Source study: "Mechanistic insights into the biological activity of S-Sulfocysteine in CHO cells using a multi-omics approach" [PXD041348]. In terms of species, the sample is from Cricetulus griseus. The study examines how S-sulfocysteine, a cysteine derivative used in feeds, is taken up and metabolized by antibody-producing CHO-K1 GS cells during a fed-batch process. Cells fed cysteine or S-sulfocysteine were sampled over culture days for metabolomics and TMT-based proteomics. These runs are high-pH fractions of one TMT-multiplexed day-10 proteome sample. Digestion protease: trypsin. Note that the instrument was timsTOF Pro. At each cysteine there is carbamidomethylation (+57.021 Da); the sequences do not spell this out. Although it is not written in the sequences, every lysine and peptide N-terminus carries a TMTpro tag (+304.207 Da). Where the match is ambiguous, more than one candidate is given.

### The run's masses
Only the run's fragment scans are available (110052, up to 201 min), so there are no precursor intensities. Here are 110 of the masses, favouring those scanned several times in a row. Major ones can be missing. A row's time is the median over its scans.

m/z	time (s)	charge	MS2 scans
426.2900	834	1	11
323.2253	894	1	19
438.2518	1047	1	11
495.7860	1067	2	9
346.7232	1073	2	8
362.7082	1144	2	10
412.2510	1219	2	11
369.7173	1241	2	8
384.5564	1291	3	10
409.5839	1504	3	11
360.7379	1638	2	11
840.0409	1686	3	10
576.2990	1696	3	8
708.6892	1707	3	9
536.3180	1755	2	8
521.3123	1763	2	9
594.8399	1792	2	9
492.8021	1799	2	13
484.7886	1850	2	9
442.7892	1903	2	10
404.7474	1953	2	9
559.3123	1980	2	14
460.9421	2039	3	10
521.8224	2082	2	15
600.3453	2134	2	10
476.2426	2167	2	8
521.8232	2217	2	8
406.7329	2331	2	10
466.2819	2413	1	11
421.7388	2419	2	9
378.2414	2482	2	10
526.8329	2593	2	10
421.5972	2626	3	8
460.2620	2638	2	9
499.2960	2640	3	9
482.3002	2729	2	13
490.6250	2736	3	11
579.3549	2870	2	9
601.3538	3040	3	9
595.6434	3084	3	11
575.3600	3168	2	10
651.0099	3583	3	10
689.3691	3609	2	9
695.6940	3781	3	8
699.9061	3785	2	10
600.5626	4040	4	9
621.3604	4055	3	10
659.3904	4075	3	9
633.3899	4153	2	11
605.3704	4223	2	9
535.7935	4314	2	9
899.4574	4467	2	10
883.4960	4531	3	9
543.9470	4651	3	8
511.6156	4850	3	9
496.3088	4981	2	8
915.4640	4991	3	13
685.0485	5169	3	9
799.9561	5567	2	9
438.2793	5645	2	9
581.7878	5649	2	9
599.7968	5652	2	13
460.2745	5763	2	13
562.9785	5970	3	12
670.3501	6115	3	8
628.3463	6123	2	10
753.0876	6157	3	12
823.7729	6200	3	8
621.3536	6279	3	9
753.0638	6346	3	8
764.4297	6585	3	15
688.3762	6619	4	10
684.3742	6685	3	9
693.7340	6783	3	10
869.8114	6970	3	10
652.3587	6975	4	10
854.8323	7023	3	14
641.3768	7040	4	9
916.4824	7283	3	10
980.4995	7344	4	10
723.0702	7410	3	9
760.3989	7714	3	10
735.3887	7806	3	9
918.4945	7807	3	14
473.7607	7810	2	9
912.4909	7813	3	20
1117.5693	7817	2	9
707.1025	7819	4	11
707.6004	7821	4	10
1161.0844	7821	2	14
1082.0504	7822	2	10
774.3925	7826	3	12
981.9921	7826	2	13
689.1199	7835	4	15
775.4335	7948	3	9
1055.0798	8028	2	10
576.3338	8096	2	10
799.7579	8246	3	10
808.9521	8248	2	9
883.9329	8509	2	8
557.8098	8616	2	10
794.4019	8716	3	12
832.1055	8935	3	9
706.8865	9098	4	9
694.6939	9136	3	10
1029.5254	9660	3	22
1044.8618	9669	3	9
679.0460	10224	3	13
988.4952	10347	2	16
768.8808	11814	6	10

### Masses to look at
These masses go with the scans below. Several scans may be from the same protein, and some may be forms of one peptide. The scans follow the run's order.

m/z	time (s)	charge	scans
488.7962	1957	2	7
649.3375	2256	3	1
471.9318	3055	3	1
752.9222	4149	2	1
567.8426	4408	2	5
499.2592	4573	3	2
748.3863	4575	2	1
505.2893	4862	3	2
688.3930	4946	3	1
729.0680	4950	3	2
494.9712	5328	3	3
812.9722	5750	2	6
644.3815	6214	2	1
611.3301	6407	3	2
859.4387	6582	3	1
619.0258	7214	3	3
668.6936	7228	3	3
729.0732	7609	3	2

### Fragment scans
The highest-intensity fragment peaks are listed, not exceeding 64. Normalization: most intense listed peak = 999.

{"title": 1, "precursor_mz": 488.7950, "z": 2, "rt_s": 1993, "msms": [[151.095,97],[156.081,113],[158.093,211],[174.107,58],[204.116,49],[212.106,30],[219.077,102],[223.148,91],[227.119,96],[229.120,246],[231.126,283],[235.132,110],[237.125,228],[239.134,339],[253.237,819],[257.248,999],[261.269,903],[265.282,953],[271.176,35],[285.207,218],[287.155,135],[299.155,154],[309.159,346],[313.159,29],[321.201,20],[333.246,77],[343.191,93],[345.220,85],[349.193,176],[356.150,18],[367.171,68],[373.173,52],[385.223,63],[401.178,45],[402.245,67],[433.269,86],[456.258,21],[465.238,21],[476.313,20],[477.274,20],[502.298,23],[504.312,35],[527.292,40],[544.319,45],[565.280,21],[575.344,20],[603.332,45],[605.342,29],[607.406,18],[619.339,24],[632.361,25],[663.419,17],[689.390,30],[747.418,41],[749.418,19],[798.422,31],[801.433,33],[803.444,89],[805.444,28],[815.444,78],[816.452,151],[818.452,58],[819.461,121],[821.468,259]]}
Fragment annotation: 158.093 y1-NH3, 271.176 y2-NH3, 345.220 y3, 385.223 y4-NH3, 402.245 y4, 433.269 b1, 456.258 y5-NH3, 476.313 a2, 504.312 b2, 527.292 y6-NH3, 544.319 y6, 575.344 b3, 632.361 b4, 689.390 b5
Best match: QAAGGLR, probable
Source protein: Nuclear mitotic apparatus protein 1 isoform X2 (Numa1, A0A9J7JDF8)

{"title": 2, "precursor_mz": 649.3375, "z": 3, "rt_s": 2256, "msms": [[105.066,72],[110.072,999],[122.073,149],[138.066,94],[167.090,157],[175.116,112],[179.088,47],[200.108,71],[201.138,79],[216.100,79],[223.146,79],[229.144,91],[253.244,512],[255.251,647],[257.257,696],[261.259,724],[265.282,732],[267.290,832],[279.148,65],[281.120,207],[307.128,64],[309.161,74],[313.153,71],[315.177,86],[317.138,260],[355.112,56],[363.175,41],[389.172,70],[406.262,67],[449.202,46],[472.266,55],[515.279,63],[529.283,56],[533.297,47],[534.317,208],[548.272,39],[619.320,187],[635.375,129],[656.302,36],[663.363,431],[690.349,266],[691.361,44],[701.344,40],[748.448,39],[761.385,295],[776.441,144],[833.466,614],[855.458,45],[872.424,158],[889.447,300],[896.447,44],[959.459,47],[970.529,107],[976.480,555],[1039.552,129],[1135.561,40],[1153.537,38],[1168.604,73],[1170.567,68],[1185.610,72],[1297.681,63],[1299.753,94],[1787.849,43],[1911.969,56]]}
Fragment annotation: 110.072 imm H, 175.116 y1, 406.262 b1, 529.283 b7^2, 534.317 b2, 548.272 y11-H2O^2, 619.320 y6, 635.375 a3, 663.363 b3, 690.349 y7, 748.448 a4, 761.385 y8, 776.441 b4, 833.466 b5, 872.424 y9-NH3, 889.447 y9, 959.459 y10-NH3, 970.529 b6, 976.480 y10, 1039.552 b7-H2O, 1153.537 y12-NH3, 1168.604 b8-NH3, 1170.567 y12, 1185.610 b8
Best match: TQELGHSQAASASAQR, confident
Source protein: Nuclear mitotic apparatus protein 1 isoform X2 (Numa1, A0A9J7JDF8)

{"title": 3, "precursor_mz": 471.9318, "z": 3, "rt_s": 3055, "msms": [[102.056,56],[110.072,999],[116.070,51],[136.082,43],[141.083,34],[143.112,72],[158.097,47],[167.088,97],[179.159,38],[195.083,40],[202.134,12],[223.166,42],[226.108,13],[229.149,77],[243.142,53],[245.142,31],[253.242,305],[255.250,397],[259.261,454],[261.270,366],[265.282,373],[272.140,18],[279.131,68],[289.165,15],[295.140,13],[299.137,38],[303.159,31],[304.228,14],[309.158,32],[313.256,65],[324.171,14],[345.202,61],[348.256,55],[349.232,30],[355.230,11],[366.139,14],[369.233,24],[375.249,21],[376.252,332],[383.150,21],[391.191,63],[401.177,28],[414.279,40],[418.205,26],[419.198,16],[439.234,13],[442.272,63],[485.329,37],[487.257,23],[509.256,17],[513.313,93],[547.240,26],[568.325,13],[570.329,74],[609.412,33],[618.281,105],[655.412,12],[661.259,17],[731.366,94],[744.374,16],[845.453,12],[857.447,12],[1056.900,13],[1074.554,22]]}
Fragment annotation: 102.056 imm E, 110.072 imm H, 272.140 y2-NH3, 289.165 y2, 348.256 a1, 376.252 b1, 401.177 y3-NH3, 418.205 y3, 513.313 b2, 547.240 y4, 570.329 b3, 618.281 y5, 731.366 y6
Best match: AHGLLAEENR, confident
Source protein: Nuclear mitotic apparatus protein 1 isoform X2 (Numa1, A0A9J7JDF8)

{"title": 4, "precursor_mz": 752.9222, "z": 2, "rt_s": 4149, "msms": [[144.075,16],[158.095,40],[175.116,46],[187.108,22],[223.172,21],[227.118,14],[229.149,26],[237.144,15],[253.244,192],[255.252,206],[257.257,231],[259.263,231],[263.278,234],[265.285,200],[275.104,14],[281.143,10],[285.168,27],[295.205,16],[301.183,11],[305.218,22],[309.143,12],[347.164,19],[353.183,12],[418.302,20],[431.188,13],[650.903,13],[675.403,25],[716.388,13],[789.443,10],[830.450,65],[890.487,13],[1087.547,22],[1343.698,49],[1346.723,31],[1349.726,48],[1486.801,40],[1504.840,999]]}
Fragment annotation: 158.095 y1-NH3, 175.116 y1, 418.302 b1, 675.403 b4, 789.443 b5, 830.450 y7, 890.487 b6, 1087.547 y10, 1504.840 precursor
Best match: LAADNTQLQAR, probable
Source protein: Nuclear mitotic apparatus protein 1 isoform X2 (Numa1, A0A9J7JDF8)

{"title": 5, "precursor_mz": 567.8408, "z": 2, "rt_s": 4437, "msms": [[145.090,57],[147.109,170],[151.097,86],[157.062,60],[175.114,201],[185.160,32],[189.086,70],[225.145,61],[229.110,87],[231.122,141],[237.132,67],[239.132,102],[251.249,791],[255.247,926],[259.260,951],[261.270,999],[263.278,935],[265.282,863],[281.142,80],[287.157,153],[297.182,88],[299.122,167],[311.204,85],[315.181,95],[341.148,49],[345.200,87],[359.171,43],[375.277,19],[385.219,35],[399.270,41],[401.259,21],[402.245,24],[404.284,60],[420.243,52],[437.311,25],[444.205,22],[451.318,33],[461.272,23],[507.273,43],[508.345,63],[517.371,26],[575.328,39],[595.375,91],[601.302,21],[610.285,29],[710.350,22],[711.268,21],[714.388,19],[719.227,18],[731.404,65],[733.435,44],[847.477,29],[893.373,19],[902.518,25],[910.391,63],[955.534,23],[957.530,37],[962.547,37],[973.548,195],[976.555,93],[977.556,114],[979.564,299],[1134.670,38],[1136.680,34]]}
Fragment annotation: 385.219 y3-NH3, 402.245 y3, 404.284 b1, 517.371 b2, 601.302 y5-NH3, 714.388 y6-NH3, 731.404 y6, 733.435 b4, 847.477 b5
Best match: VISENLR, probable
Source protein: Nuclear mitotic apparatus protein 1 isoform X2 (Numa1, A0A9J7JDF8)

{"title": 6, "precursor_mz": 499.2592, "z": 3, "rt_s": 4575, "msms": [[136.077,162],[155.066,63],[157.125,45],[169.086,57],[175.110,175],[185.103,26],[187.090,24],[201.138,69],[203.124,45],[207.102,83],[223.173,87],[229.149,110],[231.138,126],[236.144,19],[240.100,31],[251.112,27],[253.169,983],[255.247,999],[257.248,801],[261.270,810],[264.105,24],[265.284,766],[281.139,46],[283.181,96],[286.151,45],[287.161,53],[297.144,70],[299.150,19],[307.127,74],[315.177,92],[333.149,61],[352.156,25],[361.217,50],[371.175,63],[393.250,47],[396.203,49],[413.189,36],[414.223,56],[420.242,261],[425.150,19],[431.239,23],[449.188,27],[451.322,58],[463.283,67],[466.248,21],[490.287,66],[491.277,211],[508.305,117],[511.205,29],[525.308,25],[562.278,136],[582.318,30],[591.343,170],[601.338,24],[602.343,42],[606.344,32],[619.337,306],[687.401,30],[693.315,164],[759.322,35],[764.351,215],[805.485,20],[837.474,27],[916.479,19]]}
Fragment annotation: 286.151 y2-NH3, 420.242 b1, 431.239 y3, 463.283 a2, 491.277 b2, 562.278 y4, 591.343 a3, 601.338 b3-H2O, 619.337 b3, 693.315 y5, 764.351 y6, 916.479 b6-H2O
Best match: DAQIAMMQQR, confident
Source protein: Nuclear mitotic apparatus protein 1 isoform X2 (Numa1, A0A9J7JDF8)

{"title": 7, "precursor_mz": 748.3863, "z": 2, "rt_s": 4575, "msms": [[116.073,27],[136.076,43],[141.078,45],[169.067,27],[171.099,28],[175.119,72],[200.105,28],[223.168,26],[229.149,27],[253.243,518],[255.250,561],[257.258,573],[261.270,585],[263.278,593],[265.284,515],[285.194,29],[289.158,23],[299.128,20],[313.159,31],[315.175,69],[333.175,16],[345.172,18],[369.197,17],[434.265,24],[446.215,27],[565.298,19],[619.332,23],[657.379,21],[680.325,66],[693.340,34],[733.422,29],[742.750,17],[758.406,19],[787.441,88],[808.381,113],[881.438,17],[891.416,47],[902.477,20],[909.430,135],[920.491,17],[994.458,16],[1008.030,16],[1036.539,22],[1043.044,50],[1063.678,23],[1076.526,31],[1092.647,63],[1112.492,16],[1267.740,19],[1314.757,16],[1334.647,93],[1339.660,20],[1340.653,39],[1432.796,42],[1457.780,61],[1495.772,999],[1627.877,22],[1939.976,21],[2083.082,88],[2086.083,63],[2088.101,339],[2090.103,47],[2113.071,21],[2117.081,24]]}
Fragment annotation: 175.119 y1, 619.332 b3, 1076.526 y9, 1495.772 precursor
Best match: DAQIAMMQQR, probable
Source protein: Nuclear mitotic apparatus protein 1 isoform X2 (Numa1, A0A9J7JDF8)

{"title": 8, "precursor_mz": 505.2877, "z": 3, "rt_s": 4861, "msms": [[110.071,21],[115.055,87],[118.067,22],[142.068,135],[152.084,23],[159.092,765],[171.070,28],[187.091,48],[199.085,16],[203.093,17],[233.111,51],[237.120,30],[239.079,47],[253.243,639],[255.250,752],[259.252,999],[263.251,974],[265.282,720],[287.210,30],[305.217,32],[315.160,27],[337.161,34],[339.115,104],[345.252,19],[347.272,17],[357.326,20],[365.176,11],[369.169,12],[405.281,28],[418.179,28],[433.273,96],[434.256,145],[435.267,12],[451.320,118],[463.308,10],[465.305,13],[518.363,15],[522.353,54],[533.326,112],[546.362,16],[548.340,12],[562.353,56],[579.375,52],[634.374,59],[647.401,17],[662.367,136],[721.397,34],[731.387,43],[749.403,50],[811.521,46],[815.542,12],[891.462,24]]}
Fragment annotation: 159.092 imm W, 305.217 cleaved tag, 434.256 b1, 451.320 y1, 533.326 b2, 562.353 y2-NH3, 579.375 y2, 634.374 a3, 662.367 b3, 731.387 b4-H2O, 749.403 b4
Best match: EVESWQK, confident
Source protein: Nuclear mitotic apparatus protein 1 isoform X2 (Numa1, A0A9J7JDF8)

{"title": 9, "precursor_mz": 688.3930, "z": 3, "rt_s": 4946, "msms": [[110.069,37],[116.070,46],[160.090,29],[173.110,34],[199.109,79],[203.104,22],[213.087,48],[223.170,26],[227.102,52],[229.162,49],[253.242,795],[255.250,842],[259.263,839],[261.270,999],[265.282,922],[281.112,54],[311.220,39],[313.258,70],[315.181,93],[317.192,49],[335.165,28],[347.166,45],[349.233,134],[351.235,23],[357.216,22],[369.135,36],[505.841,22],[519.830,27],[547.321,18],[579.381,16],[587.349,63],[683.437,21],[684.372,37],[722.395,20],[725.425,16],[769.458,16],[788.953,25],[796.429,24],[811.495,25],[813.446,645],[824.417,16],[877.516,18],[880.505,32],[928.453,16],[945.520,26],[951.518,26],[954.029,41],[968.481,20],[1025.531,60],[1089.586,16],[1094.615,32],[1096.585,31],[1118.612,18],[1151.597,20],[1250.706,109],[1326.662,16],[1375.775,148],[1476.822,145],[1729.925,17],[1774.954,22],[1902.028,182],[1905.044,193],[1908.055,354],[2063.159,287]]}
Fragment annotation: 519.830 b4^2, 587.349 y5, 796.429 y7-NH3, 813.446 y7, 1025.531 y9, 1096.585 y10, 1250.706 b6, 1326.662 y12, 1476.822 b8, 2063.159 precursor
Best match: KTEAPDPEVEALR, probable
Source protein: Nuclear mitotic apparatus protein 1 isoform X2 (Numa1, A0A9J7JDF8)

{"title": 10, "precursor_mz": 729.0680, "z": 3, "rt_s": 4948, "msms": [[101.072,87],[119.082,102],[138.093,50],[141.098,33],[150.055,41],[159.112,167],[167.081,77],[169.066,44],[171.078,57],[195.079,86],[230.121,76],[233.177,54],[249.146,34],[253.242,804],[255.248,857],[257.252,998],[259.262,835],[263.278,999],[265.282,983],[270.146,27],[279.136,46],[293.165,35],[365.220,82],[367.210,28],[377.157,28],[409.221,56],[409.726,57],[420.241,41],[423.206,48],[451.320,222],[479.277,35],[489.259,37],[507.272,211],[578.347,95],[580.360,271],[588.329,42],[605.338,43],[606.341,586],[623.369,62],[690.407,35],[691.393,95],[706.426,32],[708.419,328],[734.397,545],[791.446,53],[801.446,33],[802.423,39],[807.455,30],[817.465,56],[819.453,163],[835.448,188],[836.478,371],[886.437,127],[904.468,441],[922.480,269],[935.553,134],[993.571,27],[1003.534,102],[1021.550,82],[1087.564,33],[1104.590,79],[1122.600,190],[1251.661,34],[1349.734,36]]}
Fragment annotation: 101.072 imm Q, 420.241 b1, 451.320 y1, 479.277 a2, 489.259 b2-H2O, 507.272 b2, 578.347 a3, 580.360 y2, 588.329 b3-H2O, 606.341 b3, 690.407 y3-H2O, 691.393 y3-NH3, 708.419 y3, 734.397 b4, 807.455 a5, 819.453 y4-NH3, 835.448 b5, 836.478 y4, 904.468 b6-H2O, 922.480 b6, 935.553 y5, 1003.534 b7-H2O, 1021.550 b7, 1104.590 b8-H2O, 1122.600 b8, 1349.734 b10
Best match: DSVQTSVTQVQQEK, confident
Source protein: Nuclear mitotic apparatus protein 1 isoform X2 (Numa1, A0A9J7JDF8)

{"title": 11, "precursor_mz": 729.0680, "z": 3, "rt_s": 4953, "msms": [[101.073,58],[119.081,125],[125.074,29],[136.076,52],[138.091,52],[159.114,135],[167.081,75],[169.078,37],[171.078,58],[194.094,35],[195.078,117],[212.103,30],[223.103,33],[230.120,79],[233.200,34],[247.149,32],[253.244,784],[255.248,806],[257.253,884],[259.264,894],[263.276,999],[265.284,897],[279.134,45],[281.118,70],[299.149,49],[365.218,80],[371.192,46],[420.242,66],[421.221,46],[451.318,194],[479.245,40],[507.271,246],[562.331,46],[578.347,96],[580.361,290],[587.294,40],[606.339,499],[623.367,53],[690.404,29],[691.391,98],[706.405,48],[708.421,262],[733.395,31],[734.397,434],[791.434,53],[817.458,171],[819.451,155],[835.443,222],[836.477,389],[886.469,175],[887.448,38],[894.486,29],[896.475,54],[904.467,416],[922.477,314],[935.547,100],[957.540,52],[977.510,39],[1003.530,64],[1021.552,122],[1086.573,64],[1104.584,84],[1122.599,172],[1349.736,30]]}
The same precursor as scan 10 and at about the same time. The peaks in common include scan 10's b6, b7, b8, y1, y2, y3, y4 and y5.
Fragment annotation: 420.242 b1, 451.318 y1, 507.271 b2, 578.347 a3, 580.361 y2, 606.339 b3, 690.404 y3-H2O, 691.391 y3-NH3, 706.405 a4, 708.421 y3, 734.397 b4, 819.451 y4-NH3, 835.443 b5, 836.477 y4, 894.486 a6, 904.467 b6-H2O, 922.477 b6, 935.547 y5, 1003.530 b7-H2O, 1021.552 b7, 1104.584 b8-H2O, 1122.599 b8
Best match: DSVQTSVTQVQQEK, confident
Source protein: Nuclear mitotic apparatus protein 1 isoform X2 (Numa1, A0A9J7JDF8)

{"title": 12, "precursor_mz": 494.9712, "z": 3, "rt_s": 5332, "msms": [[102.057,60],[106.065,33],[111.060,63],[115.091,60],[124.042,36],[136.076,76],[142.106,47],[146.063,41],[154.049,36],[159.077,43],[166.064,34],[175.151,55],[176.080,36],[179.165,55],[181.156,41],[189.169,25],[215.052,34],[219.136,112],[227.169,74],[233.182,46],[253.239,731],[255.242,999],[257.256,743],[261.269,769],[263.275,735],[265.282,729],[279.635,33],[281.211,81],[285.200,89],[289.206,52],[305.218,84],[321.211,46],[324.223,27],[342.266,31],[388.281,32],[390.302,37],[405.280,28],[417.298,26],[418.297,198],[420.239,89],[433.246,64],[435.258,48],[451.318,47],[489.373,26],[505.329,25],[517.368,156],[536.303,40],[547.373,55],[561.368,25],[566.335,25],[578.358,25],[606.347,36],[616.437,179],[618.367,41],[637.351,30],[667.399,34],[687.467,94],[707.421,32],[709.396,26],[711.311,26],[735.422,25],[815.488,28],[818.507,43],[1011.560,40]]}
Fragment annotation: 390.302 a1, 418.297 b1, 451.318 y1, 489.373 a2, 517.368 b2, 616.437 b3, 667.399 y3, 687.467 b4
Best match: LVVAESEK, probable
Source protein: Nuclear mitotic apparatus protein 1 isoform X2 (Numa1, A0A9J7JDF8)

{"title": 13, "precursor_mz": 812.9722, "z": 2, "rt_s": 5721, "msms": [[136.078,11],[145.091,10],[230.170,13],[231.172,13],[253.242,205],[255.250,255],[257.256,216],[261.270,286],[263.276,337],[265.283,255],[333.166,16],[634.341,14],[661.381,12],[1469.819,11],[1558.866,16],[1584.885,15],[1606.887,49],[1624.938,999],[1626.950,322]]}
Fragment annotation: 634.341 b3, 1624.938 precursor
Best match: AEELGQELK, possible
Source protein: Nuclear mitotic apparatus protein 1 isoform X2 (Numa1, A0A9J7JDF8), if the peptide is right

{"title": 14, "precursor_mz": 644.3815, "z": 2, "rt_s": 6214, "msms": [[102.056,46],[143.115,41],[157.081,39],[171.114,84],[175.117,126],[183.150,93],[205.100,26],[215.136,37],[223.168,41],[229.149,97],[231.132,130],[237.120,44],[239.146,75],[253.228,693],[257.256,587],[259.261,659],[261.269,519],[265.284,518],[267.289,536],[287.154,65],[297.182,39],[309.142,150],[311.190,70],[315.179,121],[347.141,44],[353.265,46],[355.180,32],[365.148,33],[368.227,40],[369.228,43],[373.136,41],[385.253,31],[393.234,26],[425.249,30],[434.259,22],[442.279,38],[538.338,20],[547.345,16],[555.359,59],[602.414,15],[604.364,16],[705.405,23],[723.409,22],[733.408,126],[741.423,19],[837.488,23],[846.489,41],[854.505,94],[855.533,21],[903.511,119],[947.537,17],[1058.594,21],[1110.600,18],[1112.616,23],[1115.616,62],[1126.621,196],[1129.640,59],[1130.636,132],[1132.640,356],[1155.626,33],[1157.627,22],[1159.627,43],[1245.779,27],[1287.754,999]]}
Fragment annotation: 102.056 imm E, 175.117 y1, 368.227 y3-NH3, 385.253 y3, 425.249 y4-NH3, 434.259 b1, 442.279 y4, 538.338 y5-NH3, 547.345 b2, 555.359 y5, 604.364 b3, 723.409 y7-H2O, 733.408 b4, 741.423 y7, 837.488 y8-NH3, 846.489 b5, 854.505 y8, 903.511 b6, 1287.754 precursor
Best match: ELGELGPLR, probable
Source protein: Nuclear mitotic apparatus protein 1 isoform X2 (Numa1, A0A9J7JDF8)

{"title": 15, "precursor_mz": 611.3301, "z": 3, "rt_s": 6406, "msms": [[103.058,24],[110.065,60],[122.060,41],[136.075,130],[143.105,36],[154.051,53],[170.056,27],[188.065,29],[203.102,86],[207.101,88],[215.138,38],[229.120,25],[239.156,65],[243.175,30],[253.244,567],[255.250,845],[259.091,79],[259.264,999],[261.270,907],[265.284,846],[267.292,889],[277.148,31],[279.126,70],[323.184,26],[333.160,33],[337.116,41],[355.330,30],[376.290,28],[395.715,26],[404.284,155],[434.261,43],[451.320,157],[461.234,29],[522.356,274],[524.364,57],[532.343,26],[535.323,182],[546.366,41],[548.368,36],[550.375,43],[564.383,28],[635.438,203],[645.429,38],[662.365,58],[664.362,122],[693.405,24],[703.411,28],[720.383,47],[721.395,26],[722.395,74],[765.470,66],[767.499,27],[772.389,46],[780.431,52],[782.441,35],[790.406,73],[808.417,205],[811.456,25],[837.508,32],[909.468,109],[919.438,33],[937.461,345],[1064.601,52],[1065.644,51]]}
Fragment annotation: 376.290 a1, 404.284 b1, 451.320 y1, 522.356 y2, 535.323 b2, 635.438 y3, 664.362 b3, 721.395 b4, 790.406 b5-H2O, 808.417 b5, 909.468 a6, 937.461 b6
Best match: VMEGSEMELAK, confident
Source protein: Nuclear mitotic apparatus protein 1 isoform X2 (Numa1, A0A9J7JDF8)

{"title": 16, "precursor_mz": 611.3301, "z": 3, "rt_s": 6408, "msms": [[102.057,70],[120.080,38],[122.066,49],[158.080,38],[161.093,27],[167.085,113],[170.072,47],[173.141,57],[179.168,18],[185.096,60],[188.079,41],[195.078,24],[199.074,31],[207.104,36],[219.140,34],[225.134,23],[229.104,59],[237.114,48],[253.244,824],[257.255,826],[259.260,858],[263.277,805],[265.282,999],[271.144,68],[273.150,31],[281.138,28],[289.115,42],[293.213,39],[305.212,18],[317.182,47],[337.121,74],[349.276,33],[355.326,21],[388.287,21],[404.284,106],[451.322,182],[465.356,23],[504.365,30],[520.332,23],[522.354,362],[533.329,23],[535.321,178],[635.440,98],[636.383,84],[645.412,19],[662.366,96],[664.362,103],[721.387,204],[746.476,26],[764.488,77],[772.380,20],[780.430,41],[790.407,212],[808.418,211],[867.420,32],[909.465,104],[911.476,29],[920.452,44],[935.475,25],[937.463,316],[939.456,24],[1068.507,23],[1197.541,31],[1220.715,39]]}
The same precursor as scan 15 and at about the same time. Shared peaks include that scan's b2, b3, b4, b5, b6, y1, y2 and y3.
Fragment annotation: 305.212 cleaved tag, 404.284 b1, 451.322 y1, 522.354 y2, 535.321 b2, 635.440 y3, 636.383 a3, 664.362 b3, 721.387 b4, 746.476 y4-H2O, 764.488 y4, 790.407 b5-H2O, 808.418 b5, 909.465 a6, 937.463 b6, 1068.507 b7, 1197.541 b8
Best match: VMEGSEMELAK, confident
Source protein: Nuclear mitotic apparatus protein 1 isoform X2 (Numa1, A0A9J7JDF8)

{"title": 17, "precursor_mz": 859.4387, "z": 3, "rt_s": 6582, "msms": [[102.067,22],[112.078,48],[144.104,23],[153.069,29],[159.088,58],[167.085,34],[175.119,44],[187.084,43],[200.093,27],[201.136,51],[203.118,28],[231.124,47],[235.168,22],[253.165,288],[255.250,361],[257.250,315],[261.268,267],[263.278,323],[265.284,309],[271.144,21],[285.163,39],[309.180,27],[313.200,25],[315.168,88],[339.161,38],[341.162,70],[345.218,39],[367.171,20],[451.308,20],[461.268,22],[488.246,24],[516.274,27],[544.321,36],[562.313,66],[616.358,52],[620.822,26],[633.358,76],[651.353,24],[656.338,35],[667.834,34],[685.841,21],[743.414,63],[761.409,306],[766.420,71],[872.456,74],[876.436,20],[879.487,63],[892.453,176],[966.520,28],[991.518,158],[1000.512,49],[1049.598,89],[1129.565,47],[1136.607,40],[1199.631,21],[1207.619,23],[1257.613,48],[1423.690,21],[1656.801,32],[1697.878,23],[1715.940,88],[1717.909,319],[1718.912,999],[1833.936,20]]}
Fragment annotation: 175.119 y1, 345.218 y3, 544.321 y5, 562.313 b2, 633.358 b3, 743.414 y7, 761.409 b4, 872.456 y8, 892.453 b5, 991.518 b6, 1000.512 y9, 1129.565 y10, 1257.613 y11
Best match: EQAQMVQSLQEQEQAAQGLR, confident
Source protein: Nuclear mitotic apparatus protein 1 isoform X2 (Numa1, A0A9J7JDF8)

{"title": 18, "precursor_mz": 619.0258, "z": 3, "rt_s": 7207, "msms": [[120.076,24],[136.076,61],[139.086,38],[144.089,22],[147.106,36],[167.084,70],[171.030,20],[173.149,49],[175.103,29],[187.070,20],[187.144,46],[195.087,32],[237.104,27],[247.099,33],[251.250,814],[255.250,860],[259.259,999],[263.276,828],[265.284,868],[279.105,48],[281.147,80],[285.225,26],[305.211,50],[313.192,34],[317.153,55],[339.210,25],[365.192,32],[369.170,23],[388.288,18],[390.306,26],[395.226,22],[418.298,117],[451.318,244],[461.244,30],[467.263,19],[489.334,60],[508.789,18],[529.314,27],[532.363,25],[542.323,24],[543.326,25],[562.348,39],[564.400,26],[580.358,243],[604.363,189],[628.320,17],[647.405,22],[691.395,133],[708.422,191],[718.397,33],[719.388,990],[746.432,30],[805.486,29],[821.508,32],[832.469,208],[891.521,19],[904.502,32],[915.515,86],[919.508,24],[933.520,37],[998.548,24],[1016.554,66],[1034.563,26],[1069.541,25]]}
Fragment annotation: 305.211 cleaved tag, 390.306 a1, 418.298 b1, 451.318 y1, 489.334 b2, 562.348 y2-H2O, 580.358 y2, 604.363 b3, 691.395 y3-NH3, 708.422 y3, 719.388 b4, 821.508 y4, 832.469 b5, 915.515 b6-H2O, 933.520 b6, 1016.554 b7-H2O, 1034.563 b7
Best match: LADDLTTLQEK, confident
Source protein: Nuclear mitotic apparatus protein 1 isoform X2 (Numa1, A0A9J7JDF8)

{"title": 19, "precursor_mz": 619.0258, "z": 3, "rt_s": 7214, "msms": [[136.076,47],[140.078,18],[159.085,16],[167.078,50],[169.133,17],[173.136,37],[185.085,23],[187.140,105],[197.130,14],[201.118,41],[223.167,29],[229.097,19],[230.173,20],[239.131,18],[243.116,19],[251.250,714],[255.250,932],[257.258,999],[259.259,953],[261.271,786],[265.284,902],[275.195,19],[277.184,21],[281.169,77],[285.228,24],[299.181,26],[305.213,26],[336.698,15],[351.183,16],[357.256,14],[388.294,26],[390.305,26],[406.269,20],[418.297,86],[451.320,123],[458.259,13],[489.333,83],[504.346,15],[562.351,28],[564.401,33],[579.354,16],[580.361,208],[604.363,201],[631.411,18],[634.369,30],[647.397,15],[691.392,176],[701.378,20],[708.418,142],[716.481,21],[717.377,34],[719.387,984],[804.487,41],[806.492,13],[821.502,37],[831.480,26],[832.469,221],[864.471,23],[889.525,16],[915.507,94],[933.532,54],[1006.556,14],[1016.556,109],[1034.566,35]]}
The same precursor as scan 18 and at about the same time. Recurring here: that scan's b3, b4, b5, b7, y1, y2, y3 and y4.
Fragment annotation: 305.213 cleaved tag, 390.305 a1, 418.297 b1, 451.320 y1, 489.333 b2, 562.351 y2-H2O, 580.361 y2, 604.363 b3, 691.392 y3-NH3, 701.378 b4-H2O, 708.418 y3, 719.387 b4, 821.502 y4, 832.469 b5, 915.507 b6-H2O, 1016.556 b7-H2O, 1034.566 b7
Best match: LADDLTTLQEK, confident
Source protein: Nuclear mitotic apparatus protein 1 isoform X2 (Numa1, A0A9J7JDF8)

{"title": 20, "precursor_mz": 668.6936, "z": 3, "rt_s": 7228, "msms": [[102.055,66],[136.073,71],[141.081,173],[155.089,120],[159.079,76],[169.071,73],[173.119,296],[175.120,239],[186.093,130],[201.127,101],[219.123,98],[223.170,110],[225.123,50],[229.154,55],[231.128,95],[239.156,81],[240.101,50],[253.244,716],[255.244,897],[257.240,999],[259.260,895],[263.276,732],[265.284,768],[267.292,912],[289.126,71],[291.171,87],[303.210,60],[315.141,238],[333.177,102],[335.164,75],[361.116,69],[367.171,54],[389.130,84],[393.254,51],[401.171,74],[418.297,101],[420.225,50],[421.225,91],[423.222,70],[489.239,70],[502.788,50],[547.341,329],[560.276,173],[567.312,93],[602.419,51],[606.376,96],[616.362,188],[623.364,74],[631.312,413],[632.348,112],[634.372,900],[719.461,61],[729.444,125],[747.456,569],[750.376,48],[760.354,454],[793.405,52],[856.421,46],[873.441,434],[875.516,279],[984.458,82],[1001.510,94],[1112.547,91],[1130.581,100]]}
Fragment annotation: 102.055 imm E, 175.120 y1, 418.297 b1, 489.239 y4, 547.341 b2, 560.276 y5, 606.376 a3, 616.362 b3-H2O, 631.312 y6, 634.372 b3, 719.461 a4, 729.444 b4-H2O, 747.456 b4, 760.354 y7, 856.421 y8-NH3, 873.441 y8, 875.516 b5, 984.458 y9-NH3, 1001.510 y9, 1112.547 y10-NH3
Best match: LESLQQQLEAANEAR, confident
Source protein: Nuclear mitotic apparatus protein 1 isoform X2 (Numa1, A0A9J7JDF8)

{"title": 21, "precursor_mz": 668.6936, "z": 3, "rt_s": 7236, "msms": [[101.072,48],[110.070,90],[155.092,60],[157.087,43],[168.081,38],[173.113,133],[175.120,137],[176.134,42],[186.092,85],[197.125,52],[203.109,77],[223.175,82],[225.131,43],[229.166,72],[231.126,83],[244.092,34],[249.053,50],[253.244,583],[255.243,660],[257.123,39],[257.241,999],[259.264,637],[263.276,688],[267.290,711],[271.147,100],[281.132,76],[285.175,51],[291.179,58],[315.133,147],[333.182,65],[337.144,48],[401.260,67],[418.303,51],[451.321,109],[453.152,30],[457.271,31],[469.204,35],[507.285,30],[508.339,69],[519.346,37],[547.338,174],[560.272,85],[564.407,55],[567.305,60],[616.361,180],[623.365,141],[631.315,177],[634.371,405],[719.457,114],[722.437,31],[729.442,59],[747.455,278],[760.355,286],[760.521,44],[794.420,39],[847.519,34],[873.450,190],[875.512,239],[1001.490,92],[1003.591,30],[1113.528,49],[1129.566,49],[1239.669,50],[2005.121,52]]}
The same precursor as scan 20 and at about the same time. The peaks in common include that scan's b4, b5, y1, y5, y6, y7, y8 and y9.
Fragment annotation: 101.072 imm Q, 175.120 y1, 257.123 internal AAN, 418.303 b1, 519.346 a2, 547.338 b2, 560.272 y5, 616.361 b3-H2O, 631.315 y6, 634.371 b3, 719.457 a4, 729.442 b4-H2O, 747.455 b4, 760.355 y7, 847.519 a5, 873.450 y8, 875.512 b5, 1001.490 y9, 1003.591 b6, 1129.566 y10
Best match: LESLQQQLEAANEAR, confident
Source protein: Nuclear mitotic apparatus protein 1 isoform X2 (Numa1, A0A9J7JDF8)

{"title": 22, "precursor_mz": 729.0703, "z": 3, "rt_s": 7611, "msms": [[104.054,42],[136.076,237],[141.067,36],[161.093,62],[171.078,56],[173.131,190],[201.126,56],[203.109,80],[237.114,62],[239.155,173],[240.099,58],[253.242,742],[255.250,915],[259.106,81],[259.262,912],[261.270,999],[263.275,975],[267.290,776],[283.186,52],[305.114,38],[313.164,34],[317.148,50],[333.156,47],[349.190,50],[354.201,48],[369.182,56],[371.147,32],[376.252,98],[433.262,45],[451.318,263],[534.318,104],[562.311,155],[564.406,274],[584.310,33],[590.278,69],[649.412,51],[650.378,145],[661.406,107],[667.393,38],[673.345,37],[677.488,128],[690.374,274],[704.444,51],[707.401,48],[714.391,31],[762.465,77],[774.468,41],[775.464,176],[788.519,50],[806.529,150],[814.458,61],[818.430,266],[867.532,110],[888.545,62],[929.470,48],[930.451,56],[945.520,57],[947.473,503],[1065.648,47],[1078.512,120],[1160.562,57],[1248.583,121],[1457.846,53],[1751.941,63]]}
Fragment annotation: 104.054 imm M, 376.252 b1, 451.318 y1, 534.318 a3, 562.311 b3, 564.406 y2, 673.345 b4-NH3, 677.488 y3, 690.374 b4, 788.519 y4-H2O, 806.529 y4, 818.430 b5, 929.470 b6-H2O, 930.451 b6-NH3, 947.473 b6, 1078.512 b7, 1248.583 b9-H2O
Best match: AGEQQEMTSLELLK, confident
Source protein: Nuclear mitotic apparatus protein 1 isoform X2 (Numa1, A0A9J7JDF8)

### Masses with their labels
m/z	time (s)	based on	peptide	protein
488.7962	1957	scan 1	QAAGGLR	Numa1
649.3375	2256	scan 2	TQELGHSQAASASAQR	Numa1
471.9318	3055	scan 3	AHGLLAEENR	Numa1
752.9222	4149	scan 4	LAADNTQLQAR	Numa1
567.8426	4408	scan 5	VISENLR	Numa1
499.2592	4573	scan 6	DAQIAMMQQR	Numa1
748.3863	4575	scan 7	DAQIAMMQQR	Numa1
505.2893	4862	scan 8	EVESWQK	Numa1
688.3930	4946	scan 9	KTEAPDPEVEALR	Numa1
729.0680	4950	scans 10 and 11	DSVQTSVTQVQQEK	Numa1
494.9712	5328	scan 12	LVVAESEK	Numa1
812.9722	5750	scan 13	AEELGQELK (uncertain)	Numa1, if the peptide is right
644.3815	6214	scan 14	ELGELGPLR	Numa1
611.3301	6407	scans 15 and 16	VMEGSEMELAK	Numa1
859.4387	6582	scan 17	EQAQMVQSLQEQEQAAQGLR	Numa1
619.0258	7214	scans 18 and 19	LADDLTTLQEK	Numa1
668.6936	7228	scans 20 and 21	LESLQQQLEAANEAR	Numa1
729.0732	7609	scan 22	AGEQQEMTSLELLK	Numa1

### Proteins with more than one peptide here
- Scans 1, 2, 3, 4, 5, 6, 7, 8, 9, 10, 11, 12, 14, 15, 16, 17, 18, 19, 20, 21 and 22: 16 peptides of Nuclear mitotic apparatus protein 1 isoform X2 (Numa1, A0A9J7JDF8). These scans cover residues 87-97, 246-255, 423-433, 526-545, 612-640, 804-810, 888-898, 916-929, 1114-1126, 1175-1190, 1254-1261, 1306-1312, 1390-1396, 1405-1413 and 1443-1452 of its 2110 residues. Scan 13 may belong here too.